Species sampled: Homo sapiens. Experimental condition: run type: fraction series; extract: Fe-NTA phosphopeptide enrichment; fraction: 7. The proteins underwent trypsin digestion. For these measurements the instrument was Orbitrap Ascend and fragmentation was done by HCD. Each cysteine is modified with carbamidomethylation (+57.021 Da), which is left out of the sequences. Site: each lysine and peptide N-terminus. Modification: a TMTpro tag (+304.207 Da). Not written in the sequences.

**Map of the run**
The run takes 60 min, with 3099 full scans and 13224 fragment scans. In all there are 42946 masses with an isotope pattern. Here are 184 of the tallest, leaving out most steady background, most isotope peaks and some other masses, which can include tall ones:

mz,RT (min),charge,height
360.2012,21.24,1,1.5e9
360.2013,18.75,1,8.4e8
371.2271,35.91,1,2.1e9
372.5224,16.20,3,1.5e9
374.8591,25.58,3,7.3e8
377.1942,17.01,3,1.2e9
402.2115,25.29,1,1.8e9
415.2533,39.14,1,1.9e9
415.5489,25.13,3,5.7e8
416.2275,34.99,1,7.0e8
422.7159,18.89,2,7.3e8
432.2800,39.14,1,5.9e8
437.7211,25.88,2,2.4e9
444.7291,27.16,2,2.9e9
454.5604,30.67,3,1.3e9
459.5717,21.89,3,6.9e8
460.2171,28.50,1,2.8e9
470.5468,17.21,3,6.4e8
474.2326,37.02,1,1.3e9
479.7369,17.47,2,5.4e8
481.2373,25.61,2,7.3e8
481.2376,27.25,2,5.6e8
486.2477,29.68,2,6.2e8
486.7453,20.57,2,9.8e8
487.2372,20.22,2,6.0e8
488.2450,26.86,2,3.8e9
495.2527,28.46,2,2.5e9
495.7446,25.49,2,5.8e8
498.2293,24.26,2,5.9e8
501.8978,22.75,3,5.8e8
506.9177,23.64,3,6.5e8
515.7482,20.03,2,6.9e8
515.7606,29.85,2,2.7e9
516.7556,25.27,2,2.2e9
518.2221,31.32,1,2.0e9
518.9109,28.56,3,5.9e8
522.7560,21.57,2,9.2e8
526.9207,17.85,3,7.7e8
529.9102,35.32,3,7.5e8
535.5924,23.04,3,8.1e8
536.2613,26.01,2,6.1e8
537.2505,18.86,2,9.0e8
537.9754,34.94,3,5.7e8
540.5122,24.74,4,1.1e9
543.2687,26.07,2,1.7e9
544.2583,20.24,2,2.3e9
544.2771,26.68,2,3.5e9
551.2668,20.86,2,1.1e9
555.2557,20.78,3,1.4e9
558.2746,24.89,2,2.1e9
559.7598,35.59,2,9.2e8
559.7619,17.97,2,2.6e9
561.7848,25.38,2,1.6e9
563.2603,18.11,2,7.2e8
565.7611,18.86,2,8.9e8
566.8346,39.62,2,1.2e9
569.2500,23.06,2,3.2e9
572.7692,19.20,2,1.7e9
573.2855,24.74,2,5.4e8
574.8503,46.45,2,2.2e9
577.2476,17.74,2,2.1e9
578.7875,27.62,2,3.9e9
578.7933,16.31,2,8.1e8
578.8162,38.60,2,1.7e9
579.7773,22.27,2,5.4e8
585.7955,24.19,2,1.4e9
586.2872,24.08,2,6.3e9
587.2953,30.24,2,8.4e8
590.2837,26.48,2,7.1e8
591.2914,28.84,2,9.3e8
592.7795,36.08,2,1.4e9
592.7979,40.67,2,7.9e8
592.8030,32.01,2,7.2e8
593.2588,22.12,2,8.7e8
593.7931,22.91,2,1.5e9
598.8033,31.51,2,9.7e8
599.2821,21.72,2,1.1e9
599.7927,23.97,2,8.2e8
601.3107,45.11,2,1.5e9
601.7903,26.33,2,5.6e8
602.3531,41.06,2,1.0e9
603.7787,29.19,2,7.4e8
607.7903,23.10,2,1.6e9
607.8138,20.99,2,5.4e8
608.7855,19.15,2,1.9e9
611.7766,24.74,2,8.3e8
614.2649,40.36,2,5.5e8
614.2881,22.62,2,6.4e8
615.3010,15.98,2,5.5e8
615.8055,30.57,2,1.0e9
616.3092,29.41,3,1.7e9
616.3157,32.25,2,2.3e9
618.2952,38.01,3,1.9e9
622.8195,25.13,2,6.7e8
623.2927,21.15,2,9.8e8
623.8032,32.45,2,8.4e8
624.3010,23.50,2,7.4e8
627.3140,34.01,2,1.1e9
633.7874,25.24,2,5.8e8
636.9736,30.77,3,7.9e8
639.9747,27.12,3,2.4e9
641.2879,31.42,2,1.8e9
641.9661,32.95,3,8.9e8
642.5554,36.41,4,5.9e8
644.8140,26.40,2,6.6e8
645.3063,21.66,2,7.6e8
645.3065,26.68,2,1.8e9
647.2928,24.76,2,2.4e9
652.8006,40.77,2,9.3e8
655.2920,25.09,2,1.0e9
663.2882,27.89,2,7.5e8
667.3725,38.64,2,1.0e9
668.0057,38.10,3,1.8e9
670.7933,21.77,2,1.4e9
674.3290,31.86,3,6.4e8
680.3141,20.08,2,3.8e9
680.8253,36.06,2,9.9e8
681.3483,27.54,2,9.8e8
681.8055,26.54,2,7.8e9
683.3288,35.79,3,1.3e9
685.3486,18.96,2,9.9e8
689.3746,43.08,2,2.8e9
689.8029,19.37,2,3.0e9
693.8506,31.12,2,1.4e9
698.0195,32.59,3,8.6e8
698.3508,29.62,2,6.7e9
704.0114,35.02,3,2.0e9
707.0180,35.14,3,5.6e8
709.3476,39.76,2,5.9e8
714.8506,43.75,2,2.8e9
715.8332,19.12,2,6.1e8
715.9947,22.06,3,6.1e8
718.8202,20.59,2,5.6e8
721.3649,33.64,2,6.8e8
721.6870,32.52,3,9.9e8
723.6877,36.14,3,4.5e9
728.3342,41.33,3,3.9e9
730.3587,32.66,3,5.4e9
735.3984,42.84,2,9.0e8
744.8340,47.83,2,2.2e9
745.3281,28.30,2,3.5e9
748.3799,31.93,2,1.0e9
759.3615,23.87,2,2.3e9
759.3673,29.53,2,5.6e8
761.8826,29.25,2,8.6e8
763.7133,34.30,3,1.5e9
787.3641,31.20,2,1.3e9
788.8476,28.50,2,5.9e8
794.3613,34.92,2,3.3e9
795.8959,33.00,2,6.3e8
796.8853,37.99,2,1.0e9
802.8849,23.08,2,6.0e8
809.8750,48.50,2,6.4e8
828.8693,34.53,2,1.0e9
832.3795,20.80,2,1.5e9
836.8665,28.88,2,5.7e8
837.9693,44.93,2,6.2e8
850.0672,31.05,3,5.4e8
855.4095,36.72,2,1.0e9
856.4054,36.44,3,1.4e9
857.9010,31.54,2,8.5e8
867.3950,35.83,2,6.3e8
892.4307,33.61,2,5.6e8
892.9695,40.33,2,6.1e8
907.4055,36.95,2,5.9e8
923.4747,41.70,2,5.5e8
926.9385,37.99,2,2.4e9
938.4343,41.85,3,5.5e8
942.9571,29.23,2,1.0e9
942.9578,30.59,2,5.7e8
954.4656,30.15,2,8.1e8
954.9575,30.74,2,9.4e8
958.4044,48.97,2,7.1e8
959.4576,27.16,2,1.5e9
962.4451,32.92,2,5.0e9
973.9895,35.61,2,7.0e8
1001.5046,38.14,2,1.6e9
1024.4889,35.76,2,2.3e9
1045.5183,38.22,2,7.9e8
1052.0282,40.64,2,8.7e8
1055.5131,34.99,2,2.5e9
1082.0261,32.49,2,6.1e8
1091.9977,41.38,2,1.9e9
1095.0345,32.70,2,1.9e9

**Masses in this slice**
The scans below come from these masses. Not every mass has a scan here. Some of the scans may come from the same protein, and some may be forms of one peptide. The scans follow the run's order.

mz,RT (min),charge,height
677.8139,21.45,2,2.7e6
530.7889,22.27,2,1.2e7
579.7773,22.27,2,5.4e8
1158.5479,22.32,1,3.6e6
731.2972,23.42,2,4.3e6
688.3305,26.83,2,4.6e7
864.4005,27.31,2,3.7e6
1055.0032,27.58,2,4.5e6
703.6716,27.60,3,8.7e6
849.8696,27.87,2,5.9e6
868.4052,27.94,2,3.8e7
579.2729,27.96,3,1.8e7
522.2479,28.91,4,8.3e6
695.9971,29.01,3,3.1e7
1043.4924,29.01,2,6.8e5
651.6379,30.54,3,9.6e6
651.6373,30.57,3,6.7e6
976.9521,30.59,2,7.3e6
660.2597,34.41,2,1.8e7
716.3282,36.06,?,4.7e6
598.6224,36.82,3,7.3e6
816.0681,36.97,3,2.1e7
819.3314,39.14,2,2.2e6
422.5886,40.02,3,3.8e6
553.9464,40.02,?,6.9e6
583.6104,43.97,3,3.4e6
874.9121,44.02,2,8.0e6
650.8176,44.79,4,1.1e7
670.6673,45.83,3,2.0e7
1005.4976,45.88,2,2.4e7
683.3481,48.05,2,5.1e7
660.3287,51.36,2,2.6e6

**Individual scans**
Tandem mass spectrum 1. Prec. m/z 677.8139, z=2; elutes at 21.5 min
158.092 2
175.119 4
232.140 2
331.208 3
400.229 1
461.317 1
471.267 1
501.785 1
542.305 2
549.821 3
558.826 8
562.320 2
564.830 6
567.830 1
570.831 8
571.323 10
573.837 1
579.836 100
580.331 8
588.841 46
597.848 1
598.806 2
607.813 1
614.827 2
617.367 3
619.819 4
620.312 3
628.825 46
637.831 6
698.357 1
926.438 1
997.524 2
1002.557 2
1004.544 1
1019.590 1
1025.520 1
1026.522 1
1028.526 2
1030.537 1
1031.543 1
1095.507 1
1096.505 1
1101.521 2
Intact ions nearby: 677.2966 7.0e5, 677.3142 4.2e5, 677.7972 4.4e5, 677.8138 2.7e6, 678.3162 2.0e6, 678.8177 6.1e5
ID: RS[+79.9663]SAAS[+79.9663]VGR
Probability correct: 50%
Alternative assignments: RSS[+79.9663]AAS[+79.9663]VGR [50%]
Positional isomers that this scan does not fully resolve.
Source protein: Arf-GAP with GTPase, ANK repeat and PH domain-containing protein 2 (AGAP2, Q99490)
Annotation (best match): 628.825 -> prec-H3PO4++; 175.119 -> y1; 617.367 -> b3-H3PO4; 331.208 -> y3; 542.305 -> y6-H3PO4; 158.092 -> y1-NH3; 232.140 -> y2; 461.317 -> b1; 400.229 -> y4-H3PO4; 471.267 -> y5-H3PO4; 1026.522 -> b7-H3PO4 13C; 1025.520 -> b7-H3PO4; 926.438 -> b6-H3PO4

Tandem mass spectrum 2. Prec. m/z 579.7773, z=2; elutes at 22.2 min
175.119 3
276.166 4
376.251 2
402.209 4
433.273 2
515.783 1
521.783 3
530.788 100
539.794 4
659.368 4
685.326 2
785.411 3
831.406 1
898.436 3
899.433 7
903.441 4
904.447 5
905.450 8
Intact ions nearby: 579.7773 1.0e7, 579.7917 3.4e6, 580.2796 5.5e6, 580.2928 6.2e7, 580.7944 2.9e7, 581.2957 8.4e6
ID: AGPEGS[+79.9663]TR
Probability correct: 99%
Alternative assignments: n/a
Source protein: Phospholipase D2 (PLD2, O14939)
Annotation: 530.788 -> prec-H3PO4++; 276.166 -> y2; 402.209 -> y4-H3PO4; 659.368 -> b4; 785.411 -> b6-H3PO4; 175.119 -> y1; 685.326 -> y7-H3PO4; 376.251 -> b1; 433.273 -> b2

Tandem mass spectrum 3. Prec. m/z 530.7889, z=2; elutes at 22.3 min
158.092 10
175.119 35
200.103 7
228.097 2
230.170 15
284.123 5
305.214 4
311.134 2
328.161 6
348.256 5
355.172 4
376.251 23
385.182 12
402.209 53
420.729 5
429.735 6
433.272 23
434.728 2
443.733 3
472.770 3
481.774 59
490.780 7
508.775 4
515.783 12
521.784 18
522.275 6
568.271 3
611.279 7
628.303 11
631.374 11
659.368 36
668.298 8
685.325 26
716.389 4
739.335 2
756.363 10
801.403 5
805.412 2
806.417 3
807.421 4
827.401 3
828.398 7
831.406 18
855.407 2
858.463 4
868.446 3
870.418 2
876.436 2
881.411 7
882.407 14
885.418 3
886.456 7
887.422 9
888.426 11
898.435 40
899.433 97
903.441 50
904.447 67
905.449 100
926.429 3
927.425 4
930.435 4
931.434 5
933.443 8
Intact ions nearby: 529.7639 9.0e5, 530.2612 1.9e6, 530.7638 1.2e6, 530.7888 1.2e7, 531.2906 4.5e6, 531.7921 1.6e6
Compared with scan 2, this peptide measures about 97.98 Da lighter. The peaks in common include scan 2's b1, b2, b4 and y1.
ID: AGPEGS[-18.0106]TR
Probability correct: 60%
Alternative assignments: AGPEGST[-18.0106]R [30%]
Positional isomers that this scan does not fully resolve.
Source protein: Phospholipase D2 (PLD2, O14939)
Annotation (best match): 402.209 -> y4; 659.368 -> b4; 175.119 -> y1; 685.325 -> y7; 376.251 -> b1; 433.272 -> b2; 521.784 -> prec-H2O++; 385.182 -> y4-NH3; 628.303 -> y6; 631.374 -> a4; 158.092 -> y1-NH3; 668.298 -> y7-NH3; 611.279 -> y6-NH3; 886.456 -> b7; 522.275 -> prec-NH3++; 328.161 -> y3-NH3; 348.256 -> a1; 284.123 -> GPE internal; 305.214 -> intact tag; 716.389 -> b5; 858.463 -> a7; 868.446 -> b7-H2O; 228.097 -> GS[-18.0106]T internal

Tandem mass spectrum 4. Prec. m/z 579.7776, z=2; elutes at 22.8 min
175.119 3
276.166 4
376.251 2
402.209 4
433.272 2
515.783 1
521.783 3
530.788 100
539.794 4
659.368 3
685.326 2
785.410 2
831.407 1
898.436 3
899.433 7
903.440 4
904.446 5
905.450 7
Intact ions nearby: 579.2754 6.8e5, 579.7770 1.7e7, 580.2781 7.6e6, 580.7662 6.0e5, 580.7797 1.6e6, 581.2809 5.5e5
Same precursor as scan 2. Recurring here: that scan's b1, b2, b4, y1 and y2.
ID: AGPEGS[+79.9663]TR
Probability correct: 98%
Alternative assignments: n/a
Source protein: Phospholipase D2 (PLD2, O14939)
Annotation: 530.788 -> prec-H3PO4++; 402.209 -> y4-H3PO4; 276.166 -> y2; 659.368 -> b4; 175.119 -> y1; 785.410 -> b6-H3PO4; 376.251 -> b1; 433.272 -> b2; 685.326 -> y7-H3PO4

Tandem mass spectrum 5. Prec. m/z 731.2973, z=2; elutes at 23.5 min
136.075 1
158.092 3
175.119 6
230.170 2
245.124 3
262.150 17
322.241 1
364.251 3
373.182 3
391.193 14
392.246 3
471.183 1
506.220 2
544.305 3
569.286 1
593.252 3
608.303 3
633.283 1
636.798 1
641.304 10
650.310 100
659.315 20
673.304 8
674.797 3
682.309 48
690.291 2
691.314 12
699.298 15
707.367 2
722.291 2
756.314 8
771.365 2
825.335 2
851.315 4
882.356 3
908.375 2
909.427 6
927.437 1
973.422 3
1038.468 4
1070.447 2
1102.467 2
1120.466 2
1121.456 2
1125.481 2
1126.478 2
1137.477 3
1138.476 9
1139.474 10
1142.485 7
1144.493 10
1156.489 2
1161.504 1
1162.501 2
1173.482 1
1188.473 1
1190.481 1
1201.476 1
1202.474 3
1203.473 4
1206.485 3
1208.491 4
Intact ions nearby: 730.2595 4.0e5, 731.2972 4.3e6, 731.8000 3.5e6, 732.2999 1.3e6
ID: SM[+15.9949]S[+79.9663]YSDESR
Probability correct: 98%
Alternative assignments: n/a
Source protein: Serine/threonine-protein kinase SMG1 (SMG1, Q96Q15)
Annotation: 682.309 -> prec-H3PO4++; 262.150 -> y2; 699.298 -> prec-CH4SO++; 391.193 -> y3; 756.314 -> y6; 175.119 -> y1; 158.092 -> y1-NH3; 364.251 -> a1; 245.124 -> y2-NH3; 392.246 -> b1; 973.422 -> b6-H3PO4; 373.182 -> y3-H2O; 608.303 -> b3-H3PO4; 593.252 -> y5; 722.291 -> prec-H2O++; 825.335 -> y7-H3PO4; 1102.467 -> b7-H3PO4; 506.220 -> y4; 771.365 -> b4-H3PO4; 136.075 -> Y immonium

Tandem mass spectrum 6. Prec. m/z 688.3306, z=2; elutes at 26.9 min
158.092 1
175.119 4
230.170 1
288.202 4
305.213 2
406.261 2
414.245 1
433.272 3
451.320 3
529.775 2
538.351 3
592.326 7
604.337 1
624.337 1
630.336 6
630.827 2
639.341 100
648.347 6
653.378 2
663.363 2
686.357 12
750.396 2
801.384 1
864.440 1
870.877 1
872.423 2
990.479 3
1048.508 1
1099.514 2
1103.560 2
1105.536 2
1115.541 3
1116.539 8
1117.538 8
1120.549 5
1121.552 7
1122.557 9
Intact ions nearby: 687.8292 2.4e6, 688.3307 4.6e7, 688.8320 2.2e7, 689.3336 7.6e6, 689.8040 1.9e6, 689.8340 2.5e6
ID: TADASNGS[+79.9663]LR
Probability correct: 99%
Alternative assignments: n/a
Source protein: Rootletin (CROCC, Q5TZA2)
Annotation: 639.341 -> prec-H3PO4++; 686.357 -> y7-H3PO4; 592.326 -> b3; 175.119 -> y1; 288.202 -> y2; 990.479 -> b8-H3PO4; 305.213 -> intact tag; 663.363 -> b4; 406.261 -> b1; 1103.560 -> b9-H3PO4; 750.396 -> b5; 872.423 -> y9-H3PO4; 864.440 -> b6; 801.384 -> y8-H3PO4; 158.092 -> y1-NH3; 414.245 -> y4-H3PO4

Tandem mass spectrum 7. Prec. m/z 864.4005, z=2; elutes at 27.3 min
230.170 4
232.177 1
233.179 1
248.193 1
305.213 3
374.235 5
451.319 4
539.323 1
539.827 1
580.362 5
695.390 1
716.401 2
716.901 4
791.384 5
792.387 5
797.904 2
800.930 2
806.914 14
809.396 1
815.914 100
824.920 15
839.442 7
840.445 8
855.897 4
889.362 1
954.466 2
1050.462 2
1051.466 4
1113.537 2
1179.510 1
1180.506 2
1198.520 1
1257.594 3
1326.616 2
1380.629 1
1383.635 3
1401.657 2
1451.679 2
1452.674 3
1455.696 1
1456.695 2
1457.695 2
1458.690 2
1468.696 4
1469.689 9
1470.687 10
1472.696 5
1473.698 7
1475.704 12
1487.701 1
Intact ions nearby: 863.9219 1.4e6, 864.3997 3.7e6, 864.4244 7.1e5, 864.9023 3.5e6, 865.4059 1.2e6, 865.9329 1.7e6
ID: S[+79.9663]GSGTDGSDEK
Probability correct: 75%
Alternative assignments: SGS[+79.9663]GTDGSDEK [10%]; SGSGT[+79.9663]DGSDEK [5%]
Positional isomers that this scan does not fully resolve.
Source protein: YTH domain-containing protein 1 (YTHDC1, Q96MU7)
Annotation (best match): 839.442 -> y5; 792.387 -> b6-H3PO4 13C; 791.384 -> b6-H3PO4; 580.362 -> y2; 451.319 -> y1; 305.213 -> intact tag; 1050.462 -> b9-H3PO4; 954.466 -> y6; 695.390 -> y3; 889.362 -> b6; 1179.510 -> b10-H3PO4

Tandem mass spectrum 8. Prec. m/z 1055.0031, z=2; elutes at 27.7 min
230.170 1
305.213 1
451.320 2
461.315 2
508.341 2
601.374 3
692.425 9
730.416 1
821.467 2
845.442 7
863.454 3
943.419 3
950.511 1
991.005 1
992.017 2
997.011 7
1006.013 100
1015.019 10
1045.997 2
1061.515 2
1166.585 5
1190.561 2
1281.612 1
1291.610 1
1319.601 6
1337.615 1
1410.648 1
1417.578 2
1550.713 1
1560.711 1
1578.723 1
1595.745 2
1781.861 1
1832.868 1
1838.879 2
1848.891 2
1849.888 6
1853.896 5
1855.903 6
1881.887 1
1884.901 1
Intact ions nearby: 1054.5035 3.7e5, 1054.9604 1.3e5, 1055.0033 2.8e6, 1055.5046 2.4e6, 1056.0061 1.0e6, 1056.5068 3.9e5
ID: RAS[+79.9663]EDSEEEPSGK
Probability correct: 99%
Alternative assignments: n/a
Source protein: MICAL-like protein 2 (MICALL2, Q8IY33)
Annotation: 1006.013 -> prec-H3PO4++; 692.425 -> y4; 845.442 -> b5-H3PO4; 1319.601 -> b9-H3PO4; 1166.585 -> y8; 601.374 -> b3-H3PO4; 943.419 -> b5; 1190.561 -> b8-H3PO4; 1045.997 -> prec-H2O++; 461.315 -> b1; 1417.578 -> b9; 508.341 -> y2; 821.467 -> y5; 1061.515 -> b7-H3PO4; 451.320 -> y1; 950.511 -> y6; 730.416 -> b4-H3PO4; 1410.648 -> y10; 305.213 -> intact tag; 1281.612 -> y9; 1550.713 -> y12-H3PO4; 1560.711 -> b12-H3PO4

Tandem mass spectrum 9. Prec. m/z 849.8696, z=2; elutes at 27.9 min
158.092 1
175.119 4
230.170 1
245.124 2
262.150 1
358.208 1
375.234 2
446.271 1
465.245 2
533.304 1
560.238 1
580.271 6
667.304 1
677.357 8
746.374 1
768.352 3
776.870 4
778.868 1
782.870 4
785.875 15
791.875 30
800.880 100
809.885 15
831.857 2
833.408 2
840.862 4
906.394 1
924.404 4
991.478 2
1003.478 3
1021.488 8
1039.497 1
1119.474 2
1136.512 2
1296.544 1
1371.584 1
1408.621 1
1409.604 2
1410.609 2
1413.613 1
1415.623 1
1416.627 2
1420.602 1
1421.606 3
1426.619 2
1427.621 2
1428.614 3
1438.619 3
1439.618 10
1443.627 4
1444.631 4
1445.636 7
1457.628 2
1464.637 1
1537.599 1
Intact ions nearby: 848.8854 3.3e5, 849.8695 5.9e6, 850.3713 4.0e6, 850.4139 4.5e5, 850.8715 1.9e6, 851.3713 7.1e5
ID: CDSTSS[+79.9663]GSSALSR
Probability correct: 75%
Alternative assignments: CDSTS[+79.9663]SGSSALSR [25%]
Positional isomers that this scan does not fully resolve.
Source protein: Tumor necrosis factor receptor superfamily member 21 (TNFRSF21, O75509)
Annotation (best match): 800.880 -> prec-H3PO4++; 1021.488 -> y11-H3PO4; 677.357 -> y7; 580.271 -> b2; 840.862 -> prec-H2O++; 175.119 -> y1; 924.404 -> b6-H3PO4; 768.352 -> b4; 465.245 -> b1; 1136.512 -> y12-H3PO4; 1119.474 -> y11; 245.124 -> y2-NH3; 375.234 -> y3; 833.408 -> y9-H3PO4; 158.092 -> y1-NH3; 262.150 -> y2; 667.304 -> b3; 746.374 -> y8-H3PO4; 533.304 -> y5; 560.238 -> y11++; 358.208 -> y3-NH3; 446.271 -> y4

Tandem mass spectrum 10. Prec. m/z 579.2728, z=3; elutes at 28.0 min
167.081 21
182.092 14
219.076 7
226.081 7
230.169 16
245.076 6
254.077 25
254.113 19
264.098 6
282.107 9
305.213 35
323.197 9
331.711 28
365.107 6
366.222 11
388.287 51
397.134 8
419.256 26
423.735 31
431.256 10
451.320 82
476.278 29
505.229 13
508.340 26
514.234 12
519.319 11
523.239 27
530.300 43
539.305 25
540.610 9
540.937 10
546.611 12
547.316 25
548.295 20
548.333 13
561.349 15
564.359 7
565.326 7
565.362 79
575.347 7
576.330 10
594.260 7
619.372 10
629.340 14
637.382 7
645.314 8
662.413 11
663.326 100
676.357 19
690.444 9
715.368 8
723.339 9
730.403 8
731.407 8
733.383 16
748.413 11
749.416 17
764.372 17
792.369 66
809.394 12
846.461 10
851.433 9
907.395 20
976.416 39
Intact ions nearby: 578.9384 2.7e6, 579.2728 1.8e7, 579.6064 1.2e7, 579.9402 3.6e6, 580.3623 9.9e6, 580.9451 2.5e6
ID: NEDEDS[+79.9663]PNK
Probability correct: 99%
Alternative assignments: n/a
Source protein: Large ribosomal subunit protein eL31 (RPL31, P62899)
Annotation: 663.326 -> b3; 451.320 -> y1; 565.362 -> y2; 792.369 -> b4; 976.416 -> b6-H3PO4; 305.213 -> intact tag; 423.735 -> y5-H3PO4++; 331.711 -> y3++; 419.256 -> b1; 907.395 -> b5; 548.295 -> b2; 764.372 -> a4; 548.333 -> y2-NH3; 546.611 -> prec-H3PO4+++; 662.413 -> y3; 366.222 -> y4-H3PO4++; 846.461 -> y5-H3PO4; 323.197 -> y3-NH3++; 645.314 -> b3-H2O; 245.076 -> ED internal

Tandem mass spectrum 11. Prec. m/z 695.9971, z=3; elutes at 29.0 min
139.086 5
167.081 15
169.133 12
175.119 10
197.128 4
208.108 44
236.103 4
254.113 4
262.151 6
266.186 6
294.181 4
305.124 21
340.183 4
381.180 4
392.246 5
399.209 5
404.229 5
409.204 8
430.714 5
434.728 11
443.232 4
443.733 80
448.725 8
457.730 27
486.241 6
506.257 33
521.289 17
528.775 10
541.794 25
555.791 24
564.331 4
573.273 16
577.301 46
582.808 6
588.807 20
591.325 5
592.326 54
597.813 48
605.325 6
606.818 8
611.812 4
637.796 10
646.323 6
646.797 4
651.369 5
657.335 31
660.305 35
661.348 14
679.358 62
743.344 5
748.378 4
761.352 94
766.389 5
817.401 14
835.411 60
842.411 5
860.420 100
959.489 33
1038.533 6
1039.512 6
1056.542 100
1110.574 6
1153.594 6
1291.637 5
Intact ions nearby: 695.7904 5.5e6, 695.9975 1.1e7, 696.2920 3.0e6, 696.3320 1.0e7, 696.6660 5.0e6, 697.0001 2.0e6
ID: SEASSS[+79.9663]PPVVTSSSHSR
Probability correct: 99%
Alternative assignments: n/a
Source protein: Transcription factor SOX-2 (SOX2, P48431)
Annotation: 1056.542 -> y10; 860.420 -> y8; 761.352 -> y7; 679.358 -> b4; 835.411 -> b6-H3PO4; 592.326 -> b3; 577.301 -> y11++; 660.305 -> y6; 959.489 -> y9; 521.289 -> b2; 573.273 -> y5; 661.348 -> b4-H2O; 169.133 -> PV-CO internal; 528.775 -> y10++; 175.119 -> y1; 486.241 -> y4; 1153.594 -> y11; 262.151 -> y2; 1038.533 -> y10-H2O; 1039.512 -> y10-NH3; 392.246 -> b1; 766.389 -> b5; 842.411 -> y8-H2O; 399.209 -> y3; 743.344 -> y7-H2O; 430.714 -> y8++; 611.812 -> y12-H3PO4++; 564.331 -> a3; 197.128 -> PV internal; 748.378 -> b5-H2O; 381.180 -> y7++; 294.181 -> PPV internal

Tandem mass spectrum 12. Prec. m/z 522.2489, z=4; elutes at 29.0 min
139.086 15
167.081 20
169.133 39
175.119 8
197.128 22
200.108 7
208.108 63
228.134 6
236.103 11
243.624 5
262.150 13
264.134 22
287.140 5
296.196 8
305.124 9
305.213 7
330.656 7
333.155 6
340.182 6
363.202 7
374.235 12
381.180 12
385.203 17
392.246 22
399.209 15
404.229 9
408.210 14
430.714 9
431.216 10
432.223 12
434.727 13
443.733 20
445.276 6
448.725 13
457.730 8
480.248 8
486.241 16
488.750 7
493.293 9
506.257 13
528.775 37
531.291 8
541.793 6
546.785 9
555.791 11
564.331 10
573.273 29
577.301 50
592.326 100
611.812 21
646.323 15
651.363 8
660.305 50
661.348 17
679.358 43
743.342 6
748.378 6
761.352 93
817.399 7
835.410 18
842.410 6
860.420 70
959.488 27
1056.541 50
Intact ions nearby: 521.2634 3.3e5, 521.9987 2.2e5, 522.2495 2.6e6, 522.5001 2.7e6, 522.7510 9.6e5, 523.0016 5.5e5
The same neutral mass as scan 11, at another charge and at about the same time. The peaks in common include that scan's y7, y7++, y8, y8++, y9, y10, y10++ and y11++.
ID: SEASSS[+79.9663]PPVVTSSSHSR
Probability correct: 98%
Alternative assignments: n/a
Source protein: Transcription factor SOX-2 (SOX2, P48431)
Annotation: 592.326 -> b3; 761.352 -> y7; 860.420 -> y8; 577.301 -> y11++; 1056.541 -> y10; 660.305 -> y6; 679.358 -> b4; 169.133 -> PV-CO internal; 528.775 -> y10++; 573.273 -> y5; 959.488 -> y9; 197.128 -> PV internal; 392.246 -> b1; 611.812 -> y12-H3PO4++; 835.410 -> b6-H3PO4; 385.203 -> y11+++; 661.348 -> b4-H2O; 486.241 -> y4; 399.209 -> y3; 262.150 -> y2; 381.180 -> y7++; 564.331 -> a3; 493.293 -> a2; 430.714 -> y8++; 175.119 -> y1; 651.363 -> a4; 480.248 -> y9++; 296.196 -> PVV internal; 330.656 -> y6++; 200.108 -> y3++; 305.213 -> intact tag; 743.342 -> y7-H2O; 748.378 -> b5-H2O; 842.410 -> y8-H2O; 287.140 -> y5++; 243.624 -> y4++

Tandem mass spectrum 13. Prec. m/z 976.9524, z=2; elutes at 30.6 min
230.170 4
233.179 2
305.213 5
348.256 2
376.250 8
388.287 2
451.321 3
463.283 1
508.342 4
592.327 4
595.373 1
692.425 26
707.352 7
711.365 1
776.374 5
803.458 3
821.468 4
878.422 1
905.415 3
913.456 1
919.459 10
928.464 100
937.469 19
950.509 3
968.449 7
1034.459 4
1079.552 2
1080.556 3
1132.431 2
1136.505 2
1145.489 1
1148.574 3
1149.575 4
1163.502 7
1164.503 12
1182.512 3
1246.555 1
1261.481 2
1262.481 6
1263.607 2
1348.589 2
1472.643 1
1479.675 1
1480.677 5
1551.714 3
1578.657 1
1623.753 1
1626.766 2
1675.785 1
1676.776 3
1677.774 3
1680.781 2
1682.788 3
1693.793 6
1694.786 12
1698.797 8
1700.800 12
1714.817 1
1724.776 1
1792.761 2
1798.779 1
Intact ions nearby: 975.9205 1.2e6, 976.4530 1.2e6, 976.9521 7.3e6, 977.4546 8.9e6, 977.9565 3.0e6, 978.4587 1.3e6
Relative to scan 8, this peptide measures about 156.10 Da lighter. Shared peaks include scan 8's y1, y2, y4, y5 and y6. Moved by the same mass: scan 8's b9 to 1261.481 (b8 here).
ID: ASEDS[+79.9663]EEEPSGK
Probability correct: 99%
Alternative assignments: n/a
Source protein: MICAL-like protein 2 (MICALL2, Q8IY33)
Annotation: 692.425 -> y4; 376.250 -> b1; 1163.502 -> b8-H3PO4; 707.352 -> b4; 305.213 -> intact tag; 776.374 -> b5-H3PO4; 1149.575 -> y8-H3PO4 13C; 508.342 -> y2; 1034.459 -> b7-H3PO4; 821.468 -> y5; 592.327 -> b3; 1148.574 -> y8-H3PO4; 905.415 -> b6-H3PO4; 950.509 -> y6; 1080.556 -> y7 13C; 451.321 -> y1; 803.458 -> y5-H2O; 1079.552 -> y7; 1261.481 -> b8; 1263.607 -> y9-H3PO4; 348.256 -> a1; 1132.431 -> b7; 1479.675 -> y11-H3PO4; 595.373 -> y3; 463.283 -> b2; 1246.555 -> y8

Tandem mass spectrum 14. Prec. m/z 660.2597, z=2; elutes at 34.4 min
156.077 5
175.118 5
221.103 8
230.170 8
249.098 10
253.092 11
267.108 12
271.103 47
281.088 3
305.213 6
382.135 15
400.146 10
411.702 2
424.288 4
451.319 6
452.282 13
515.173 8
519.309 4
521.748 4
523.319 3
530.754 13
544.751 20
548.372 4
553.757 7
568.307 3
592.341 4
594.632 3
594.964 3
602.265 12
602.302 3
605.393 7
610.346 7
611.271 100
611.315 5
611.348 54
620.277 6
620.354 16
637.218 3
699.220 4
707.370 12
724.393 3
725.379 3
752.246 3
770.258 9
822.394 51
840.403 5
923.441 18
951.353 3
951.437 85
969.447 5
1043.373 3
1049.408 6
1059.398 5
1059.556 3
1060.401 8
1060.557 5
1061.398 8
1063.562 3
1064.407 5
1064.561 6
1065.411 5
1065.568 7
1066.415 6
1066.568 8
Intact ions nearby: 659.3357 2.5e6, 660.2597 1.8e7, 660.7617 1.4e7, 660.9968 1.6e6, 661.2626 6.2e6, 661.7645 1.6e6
ID: FAS[+79.9663]DDEHD
Probability correct: 99%
Alternative assignments: n/a
Source protein: Lupus La protein (SSB, P05455)
Annotation: 611.271 -> prec-H3PO4++; 951.437 -> b6-H3PO4; 822.394 -> b5-H3PO4; 271.103 -> y2; 544.751 -> b7-H3PO4++; 382.135 -> y3-H2O; 452.282 -> b1; 267.108 -> EH internal; 707.370 -> b4-H3PO4; 253.092 -> y2-H2O; 400.146 -> y3; 249.098 -> EH-H2O internal; 770.258 -> y7-H3PO4; 515.173 -> y4; 1049.408 -> b6; 305.213 -> intact tag; 424.288 -> a1; 699.220 -> y6-H3PO4; 592.341 -> b3-H3PO4; 523.319 -> b2

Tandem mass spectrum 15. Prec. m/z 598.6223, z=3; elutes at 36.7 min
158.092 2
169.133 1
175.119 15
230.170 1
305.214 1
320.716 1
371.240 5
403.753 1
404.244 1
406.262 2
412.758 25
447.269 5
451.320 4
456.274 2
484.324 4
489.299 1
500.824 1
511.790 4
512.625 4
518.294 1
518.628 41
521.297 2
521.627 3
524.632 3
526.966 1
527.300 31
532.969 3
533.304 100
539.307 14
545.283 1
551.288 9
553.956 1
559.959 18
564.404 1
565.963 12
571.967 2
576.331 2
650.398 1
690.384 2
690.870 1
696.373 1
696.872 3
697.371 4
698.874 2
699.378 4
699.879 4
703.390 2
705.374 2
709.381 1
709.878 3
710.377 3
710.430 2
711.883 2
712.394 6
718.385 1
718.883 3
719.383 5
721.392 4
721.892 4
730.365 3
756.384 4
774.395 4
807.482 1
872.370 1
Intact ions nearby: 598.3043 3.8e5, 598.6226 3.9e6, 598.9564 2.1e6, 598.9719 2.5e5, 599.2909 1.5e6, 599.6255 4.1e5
ID: TTS[+79.9663]ES[+79.9663]PSRLPVR
Probability correct: 55%
Alternative assignments: TT[+79.9663]SES[+79.9663]PSRLPVR [40%]
Positional isomers that this scan does not fully resolve.
Source protein: Adenomatous polyposis coli protein 2 (APC2, O95996)
Annotation (best match): 412.758 -> y7++; 175.119 -> y1; 565.963 -> prec-H3PO4+++; 371.240 -> y3; 447.269 -> y8-H3PO4++; 484.324 -> y4; 511.790 -> y9-H3PO4++; 710.430 -> y6-NH3; 576.331 -> b3-H3PO4; 406.262 -> b1; 705.374 -> b4-H3PO4; 158.092 -> y1-NH3; 872.370 -> b5-H3PO4; 404.244 -> y7-NH3++; 807.482 -> y7-NH3; 403.753 -> y7-H2O++; 320.716 -> y5++; 305.214 -> intact tag; 650.398 -> PSRLPV internal; 489.299 -> b2-H2O

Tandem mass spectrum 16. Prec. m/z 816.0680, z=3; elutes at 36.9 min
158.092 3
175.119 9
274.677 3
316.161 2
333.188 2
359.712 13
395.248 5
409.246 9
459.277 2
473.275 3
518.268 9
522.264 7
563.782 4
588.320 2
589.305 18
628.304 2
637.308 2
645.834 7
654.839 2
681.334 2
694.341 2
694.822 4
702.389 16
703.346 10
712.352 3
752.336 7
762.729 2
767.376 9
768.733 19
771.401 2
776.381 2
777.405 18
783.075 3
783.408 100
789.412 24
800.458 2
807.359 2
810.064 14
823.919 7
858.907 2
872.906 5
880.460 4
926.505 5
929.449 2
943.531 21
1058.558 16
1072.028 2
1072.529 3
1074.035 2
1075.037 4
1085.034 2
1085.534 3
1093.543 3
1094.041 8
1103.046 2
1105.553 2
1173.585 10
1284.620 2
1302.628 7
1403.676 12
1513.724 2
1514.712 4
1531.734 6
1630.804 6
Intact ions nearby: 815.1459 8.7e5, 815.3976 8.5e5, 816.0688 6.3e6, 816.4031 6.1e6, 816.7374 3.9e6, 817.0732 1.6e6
ID: SRTS[+79.9663]VQTEDDQLIAGQSAR
Probability correct: 40%
Alternative assignments: S[+79.9663]RTSVQTEDDQLIAGQSAR [40%]; SRT[+79.9663]SVQTEDDQLIAGQSAR [15%]
Positional isomers that this scan does not fully resolve.
Source protein: Catenin alpha-1 (CTNNA1, P35221) (or a close relative)
Annotation (best match): 783.408 -> prec-H3PO4+++; 943.531 -> y9; 589.305 -> y6; 1058.558 -> y10; 702.389 -> y7; 810.064 -> prec-H2O+++; 359.712 -> b4-H3PO4++; 1403.676 -> y13; 703.346 -> b10-H3PO4++; 1173.585 -> y11; 518.268 -> y5; 409.246 -> b5-H3PO4++; 175.119 -> y1; 767.376 -> b11-H3PO4++; 752.336 -> b10++; 645.834 -> b9-H3PO4++; 1302.628 -> y12; 522.264 -> b6++; 823.919 -> b12-H3PO4++; 1630.804 -> y15; 1531.734 -> y14; 872.906 -> b12++; 926.505 -> y9-NH3; 1514.712 -> y14-NH3; 694.822 -> b9++; 563.782 -> b7-H2O++; 880.460 -> b13-H3PO4++; 473.275 -> b6-H3PO4++; 158.092 -> y1-NH3; 274.677 -> b2++; 333.188 -> y3; 588.320 -> b8-H3PO4++; 1513.724 -> y14-H2O; 1284.620 -> y12-H2O; 637.308 -> b8++; 316.161 -> y3-NH3; 929.449 -> b13++; 628.304 -> b8-H2O++; 807.359 -> b11-H2O++

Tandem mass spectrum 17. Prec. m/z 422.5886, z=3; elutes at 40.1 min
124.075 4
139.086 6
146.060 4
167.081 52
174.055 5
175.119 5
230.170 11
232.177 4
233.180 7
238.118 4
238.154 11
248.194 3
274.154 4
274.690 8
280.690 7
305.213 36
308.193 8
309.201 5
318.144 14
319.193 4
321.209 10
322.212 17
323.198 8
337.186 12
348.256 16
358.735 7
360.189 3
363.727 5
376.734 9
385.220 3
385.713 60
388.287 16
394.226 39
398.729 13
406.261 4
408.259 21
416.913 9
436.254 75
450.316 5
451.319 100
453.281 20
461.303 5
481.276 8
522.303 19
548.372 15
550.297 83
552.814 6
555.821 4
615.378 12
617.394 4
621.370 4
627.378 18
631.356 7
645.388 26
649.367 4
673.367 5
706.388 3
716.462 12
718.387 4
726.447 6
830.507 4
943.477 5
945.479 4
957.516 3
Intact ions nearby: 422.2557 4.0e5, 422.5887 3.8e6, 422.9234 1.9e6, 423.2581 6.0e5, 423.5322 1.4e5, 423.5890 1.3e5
ID: MAGGPPK
Probability correct: 80%
Alternative assignments: another sequence or form [20%]
Source protein: Sorting nexin-30 (SNX30, Q5VWJ9), if the peptide is right
Annotation: 451.319 -> y1; 436.254 -> b1; 305.213 -> intact tag; 408.259 -> a1; 548.372 -> y2; 416.913 -> prec-NH3+++; 274.690 -> y2++; 830.507 -> y6; 718.387 -> b5

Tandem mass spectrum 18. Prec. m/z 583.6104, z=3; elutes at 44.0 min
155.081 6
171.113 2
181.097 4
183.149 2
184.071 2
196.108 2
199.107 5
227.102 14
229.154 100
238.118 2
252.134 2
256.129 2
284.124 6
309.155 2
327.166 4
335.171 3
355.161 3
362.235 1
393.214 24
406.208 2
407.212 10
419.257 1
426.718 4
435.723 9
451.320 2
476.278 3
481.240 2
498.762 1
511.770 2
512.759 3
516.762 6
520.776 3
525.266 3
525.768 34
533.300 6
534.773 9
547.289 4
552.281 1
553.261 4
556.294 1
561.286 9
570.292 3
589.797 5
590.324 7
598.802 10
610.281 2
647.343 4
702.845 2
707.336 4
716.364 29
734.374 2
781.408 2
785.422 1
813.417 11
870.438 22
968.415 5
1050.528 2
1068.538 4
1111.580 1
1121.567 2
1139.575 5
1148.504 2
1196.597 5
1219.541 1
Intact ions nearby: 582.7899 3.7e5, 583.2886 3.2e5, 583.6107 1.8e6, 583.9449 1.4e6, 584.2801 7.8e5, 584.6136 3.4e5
ID: GGGGGGS[+79.9663]PGPTAGPEPL
Probability correct: 99%
Alternative assignments: n/a
Source protein: Striatin-4 (STRN4, Q9NRL3)
Annotation: 229.154 -> y2; 716.364 -> b7-H3PO4; 870.438 -> b9-H3PO4; 227.102 -> PE internal; 813.417 -> b8-H3PO4; 590.324 -> b5; 284.124 -> GPE internal; 155.081 -> PG internal; 533.300 -> b4; 199.107 -> PT internal; 968.415 -> b9; 1139.575 -> b12-H3PO4; 1196.597 -> b13-H3PO4; 1068.538 -> b11-H3PO4; 647.343 -> b6; 327.166 -> GPTA internal; 181.097 -> PT-H2O internal; 553.261 -> PTAGPE internal; 476.278 -> b3; 355.161 -> AGPE internal; 171.113 -> PT-CO internal; 256.129 -> GPT internal; 252.134 -> PGP internal; 238.118 -> GPT-H2O internal; 781.408 -> y8; 1148.504 -> b11-H2O; 481.240 -> PGPTAG internal; 419.257 -> b2; 362.235 -> b1; 1219.541 -> b12-H2O

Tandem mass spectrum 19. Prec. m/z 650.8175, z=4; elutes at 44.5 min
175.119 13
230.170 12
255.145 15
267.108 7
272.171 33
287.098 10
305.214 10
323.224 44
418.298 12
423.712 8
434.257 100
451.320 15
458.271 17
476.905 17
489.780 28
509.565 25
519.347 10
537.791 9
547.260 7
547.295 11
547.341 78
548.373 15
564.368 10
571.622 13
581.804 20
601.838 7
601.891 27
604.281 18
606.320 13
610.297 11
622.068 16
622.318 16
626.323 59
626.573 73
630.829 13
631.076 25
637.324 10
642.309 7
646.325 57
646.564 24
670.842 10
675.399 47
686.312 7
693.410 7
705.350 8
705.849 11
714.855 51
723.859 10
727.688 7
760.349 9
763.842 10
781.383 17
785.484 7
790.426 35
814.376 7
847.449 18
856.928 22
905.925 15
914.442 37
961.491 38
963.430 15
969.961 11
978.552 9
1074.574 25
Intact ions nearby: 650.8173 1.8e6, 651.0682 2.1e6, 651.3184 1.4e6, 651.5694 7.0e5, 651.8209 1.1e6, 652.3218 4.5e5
ID: unassigned

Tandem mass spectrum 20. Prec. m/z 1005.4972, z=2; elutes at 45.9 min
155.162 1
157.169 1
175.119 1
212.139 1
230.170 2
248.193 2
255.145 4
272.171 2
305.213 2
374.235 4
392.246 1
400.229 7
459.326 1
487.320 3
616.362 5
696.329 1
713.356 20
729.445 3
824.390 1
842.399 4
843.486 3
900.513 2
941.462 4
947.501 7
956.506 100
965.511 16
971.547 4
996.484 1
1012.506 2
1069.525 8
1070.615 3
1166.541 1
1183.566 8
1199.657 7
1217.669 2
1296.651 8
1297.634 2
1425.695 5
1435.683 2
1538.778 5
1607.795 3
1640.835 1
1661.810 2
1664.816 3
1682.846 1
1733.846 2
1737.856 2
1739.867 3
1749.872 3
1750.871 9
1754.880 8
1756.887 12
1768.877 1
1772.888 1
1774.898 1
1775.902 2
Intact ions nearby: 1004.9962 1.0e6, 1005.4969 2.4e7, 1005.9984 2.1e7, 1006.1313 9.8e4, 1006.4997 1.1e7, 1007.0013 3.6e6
ID: S[+79.9663]LELNGAVEPSEGAPR
Probability correct: 99%
Alternative assignments: n/a
Source protein: Striatin-4 (STRN4, Q9NRL3)
Annotation: 956.506 -> prec-H3PO4++; 713.356 -> y7; 1296.651 -> y13; 1183.566 -> y12; 1069.525 -> b7; 400.229 -> y4; 1199.657 -> b9-H3PO4; 616.362 -> b3-H3PO4; 1538.778 -> y15; 1425.695 -> y14; 971.547 -> b7-H3PO4; 941.462 -> b5; 842.399 -> y8; 255.145 -> y2-NH3; 487.320 -> b2-H3PO4; 1070.615 -> b8-H3PO4; 729.445 -> b4-H3PO4; 843.486 -> b5-H3PO4; 272.171 -> y2; 1297.634 -> b9; 305.213 -> intact tag; 1012.506 -> y10; 900.513 -> b6-H3PO4; 175.119 -> y1; 1166.541 -> y12-NH3; 996.484 -> prec-H2O++; 824.390 -> y8-H2O; 696.329 -> b3-H2O; 1640.835 -> b14-H3PO4

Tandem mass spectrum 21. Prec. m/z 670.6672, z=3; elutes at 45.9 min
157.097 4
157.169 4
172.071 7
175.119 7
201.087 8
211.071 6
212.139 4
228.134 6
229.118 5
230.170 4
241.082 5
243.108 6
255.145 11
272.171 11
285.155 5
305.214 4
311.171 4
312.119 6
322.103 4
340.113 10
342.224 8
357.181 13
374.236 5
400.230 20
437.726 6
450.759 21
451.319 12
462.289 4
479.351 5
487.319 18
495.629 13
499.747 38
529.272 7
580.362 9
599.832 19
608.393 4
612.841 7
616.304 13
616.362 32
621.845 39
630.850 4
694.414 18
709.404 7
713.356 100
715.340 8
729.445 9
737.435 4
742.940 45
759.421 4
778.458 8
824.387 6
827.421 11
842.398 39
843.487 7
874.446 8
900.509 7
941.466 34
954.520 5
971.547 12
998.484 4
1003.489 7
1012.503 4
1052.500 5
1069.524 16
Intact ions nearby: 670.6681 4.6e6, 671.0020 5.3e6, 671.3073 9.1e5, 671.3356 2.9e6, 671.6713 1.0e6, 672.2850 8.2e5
Same neutral mass as scan 20, in a different charge state and at about the same time. Shared peaks include that scan's b5, b7, y1, y2, y4, y7, y8 and y10.
ID: S[+79.9663]LELNGAVEPSEGAPR
Probability correct: 99%
Alternative assignments: n/a
Source protein: Striatin-4 (STRN4, Q9NRL3)
Annotation: 713.356 -> y7; 842.398 -> y8; 941.466 -> b5; 616.362 -> b3-H3PO4; 400.230 -> y4; 487.319 -> b2-H3PO4; 1069.524 -> b7; 616.304 -> y6; 357.181 -> y7++; 971.547 -> b7-H3PO4; 272.171 -> y2; 827.421 -> b4; 255.145 -> y2-NH3; 729.445 -> b4-H3PO4; 175.119 -> y1; 172.071 -> NG internal; 900.509 -> b6-H3PO4; 843.487 -> b5-H3PO4; 529.272 -> y5; 824.387 -> y8-H2O; 228.134 -> LN internal; 243.108 -> NGA internal; 285.155 -> LNG internal; 1052.500 -> b7-NH3; 229.118 -> VE internal; 998.484 -> b6; 1012.503 -> y10; 305.214 -> intact tag

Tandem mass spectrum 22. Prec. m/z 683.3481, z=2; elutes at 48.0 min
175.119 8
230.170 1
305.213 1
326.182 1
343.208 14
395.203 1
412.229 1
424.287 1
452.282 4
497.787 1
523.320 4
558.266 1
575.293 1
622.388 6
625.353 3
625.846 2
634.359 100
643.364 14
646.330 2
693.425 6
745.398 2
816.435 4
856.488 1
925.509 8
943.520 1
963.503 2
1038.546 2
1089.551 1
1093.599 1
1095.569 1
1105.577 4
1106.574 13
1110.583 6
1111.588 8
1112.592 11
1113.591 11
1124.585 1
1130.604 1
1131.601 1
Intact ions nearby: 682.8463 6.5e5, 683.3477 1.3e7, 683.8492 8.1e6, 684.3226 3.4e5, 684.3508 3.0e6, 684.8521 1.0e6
ID: FAVAYS[+79.9663]PAR
Probability correct: 99%
Alternative assignments: n/a
Source protein: Phospholipase D2 (PLD2, O14939)
Annotation: 634.359 -> prec-H3PO4++; 343.208 -> y3; 925.509 -> b6-H3PO4; 175.119 -> y1; 622.388 -> b3; 693.425 -> b4; 523.320 -> b2; 452.282 -> b1; 816.435 -> y8-H3PO4; 745.398 -> y7-H3PO4; 646.330 -> y6-H3PO4; 856.488 -> b5; 424.287 -> a1; 575.293 -> y5-H3PO4; 1093.599 -> b8-H3PO4; 326.182 -> y3-NH3; 412.229 -> y4-H3PO4; 305.213 -> intact tag

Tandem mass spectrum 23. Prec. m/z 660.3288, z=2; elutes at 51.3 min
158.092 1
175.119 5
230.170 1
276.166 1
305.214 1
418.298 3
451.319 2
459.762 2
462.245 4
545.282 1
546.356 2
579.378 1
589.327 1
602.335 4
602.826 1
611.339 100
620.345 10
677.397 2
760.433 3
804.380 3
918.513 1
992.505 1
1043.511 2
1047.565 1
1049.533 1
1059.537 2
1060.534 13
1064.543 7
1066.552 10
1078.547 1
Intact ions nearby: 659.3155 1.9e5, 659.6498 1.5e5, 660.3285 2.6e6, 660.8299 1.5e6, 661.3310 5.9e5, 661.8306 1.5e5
ID: IQMT[+79.9663]WTR
Probability correct: 99%
Alternative assignments: n/a
Source protein: Solute carrier family 12 member 4 (SLC12A4, Q9UP95)
Annotation: 611.339 -> prec-H3PO4++; 175.119 -> y1; 462.245 -> y3; 760.433 -> b4-H3PO4; 418.298 -> b1; 804.380 -> y6-H3PO4; 546.356 -> b2; 677.397 -> b3; 545.282 -> y4-H3PO4; 305.214 -> intact tag; 276.166 -> y2; 158.092 -> y1-NH3; 1047.565 -> b6-H3PO4

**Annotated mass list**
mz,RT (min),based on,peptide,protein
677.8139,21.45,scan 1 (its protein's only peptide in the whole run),RS[+79.9663]SAAS[+79.9663]VGR (site uncertain),AGAP2 (rests on one peptide)
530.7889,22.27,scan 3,AGPEGS[-18.0106]TR (site uncertain),PLD2
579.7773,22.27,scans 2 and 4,AGPEGS[+79.9663]TR,PLD2
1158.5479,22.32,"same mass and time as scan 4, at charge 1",AGPEGS[+79.9663]TR,PLD2
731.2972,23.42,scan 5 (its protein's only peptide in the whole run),SM[+15.9949]S[+79.9663]YSDESR,SMG1 (rests on one peptide)
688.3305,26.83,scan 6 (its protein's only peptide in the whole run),TADASNGS[+79.9663]LR,CROCC (rests on one peptide)
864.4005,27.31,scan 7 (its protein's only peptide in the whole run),S[+79.9663]GSGTDGSDEK (site uncertain),YTHDC1 (rests on one peptide)
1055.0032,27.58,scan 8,RAS[+79.9663]EDSEEEPSGK,MICALL2
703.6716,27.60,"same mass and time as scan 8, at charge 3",RAS[+79.9663]EDSEEEPSGK,MICALL2
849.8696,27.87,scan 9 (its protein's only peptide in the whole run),CDSTSS[+79.9663]GSSALSR (site uncertain),TNFRSF21 (rests on one peptide)
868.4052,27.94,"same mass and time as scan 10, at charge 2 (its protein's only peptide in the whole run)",NEDEDS[+79.9663]PNK,RPL31 (rests on one peptide)
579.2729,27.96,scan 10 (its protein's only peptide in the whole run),NEDEDS[+79.9663]PNK,RPL31 (rests on one peptide)
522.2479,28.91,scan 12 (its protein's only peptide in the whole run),SEASSS[+79.9663]PPVVTSSSHSR,SOX2 (rests on one peptide)
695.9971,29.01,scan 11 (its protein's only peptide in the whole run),SEASSS[+79.9663]PPVVTSSSHSR,SOX2 (rests on one peptide)
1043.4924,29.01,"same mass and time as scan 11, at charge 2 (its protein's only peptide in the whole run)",SEASSS[+79.9663]PPVVTSSSHSR,SOX2 (rests on one peptide)
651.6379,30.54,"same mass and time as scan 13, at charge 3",ASEDS[+79.9663]EEEPSGK,MICALL2
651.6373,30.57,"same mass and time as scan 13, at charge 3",ASEDS[+79.9663]EEEPSGK,MICALL2
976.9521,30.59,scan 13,ASEDS[+79.9663]EEEPSGK,MICALL2
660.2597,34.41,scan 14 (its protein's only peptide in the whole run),FAS[+79.9663]DDEHD,SSB (rests on one peptide)
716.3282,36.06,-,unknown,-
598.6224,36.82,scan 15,TTS[+79.9663]ES[+79.9663]PSRLPVR (site uncertain),APC2
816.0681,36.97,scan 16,SRTS[+79.9663]VQTEDDQLIAGQSAR (site uncertain),CTNNA1 (or a close relative)
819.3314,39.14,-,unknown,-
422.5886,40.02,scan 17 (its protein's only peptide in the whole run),MAGGPPK (uncertain),"SNX30, if the peptide is right (rests on one peptide)"
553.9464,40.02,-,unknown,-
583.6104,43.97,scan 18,GGGGGGS[+79.9663]PGPTAGPEPL,STRN4
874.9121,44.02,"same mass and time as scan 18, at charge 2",GGGGGGS[+79.9663]PGPTAGPEPL,STRN4
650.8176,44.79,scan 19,unknown,-
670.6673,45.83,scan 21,S[+79.9663]LELNGAVEPSEGAPR,STRN4
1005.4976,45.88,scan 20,S[+79.9663]LELNGAVEPSEGAPR,STRN4
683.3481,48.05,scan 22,FAVAYS[+79.9663]PAR,PLD2
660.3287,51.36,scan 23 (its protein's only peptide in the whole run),IQMT[+79.9663]WTR,SLC12A4 (rests on one peptide)

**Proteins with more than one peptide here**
- Scans 2, 3, 4 and 22: 2 peptides of Phospholipase D2 (PLD2, O14939). These scans cover residues 129-137 and 150-157 of its 933 residues.
- Scans 8 and 13: 2 peptides of MICAL-like protein 2 (MICALL2, Q8IY33). These scans cover residues 120-132 of its 904 residues.
- Scans 18, 20 and 21: 2 peptides of Striatin-4 (STRN4, Q9NRL3). These scans cover residues 47-63 and 206-221 of its 753 residues.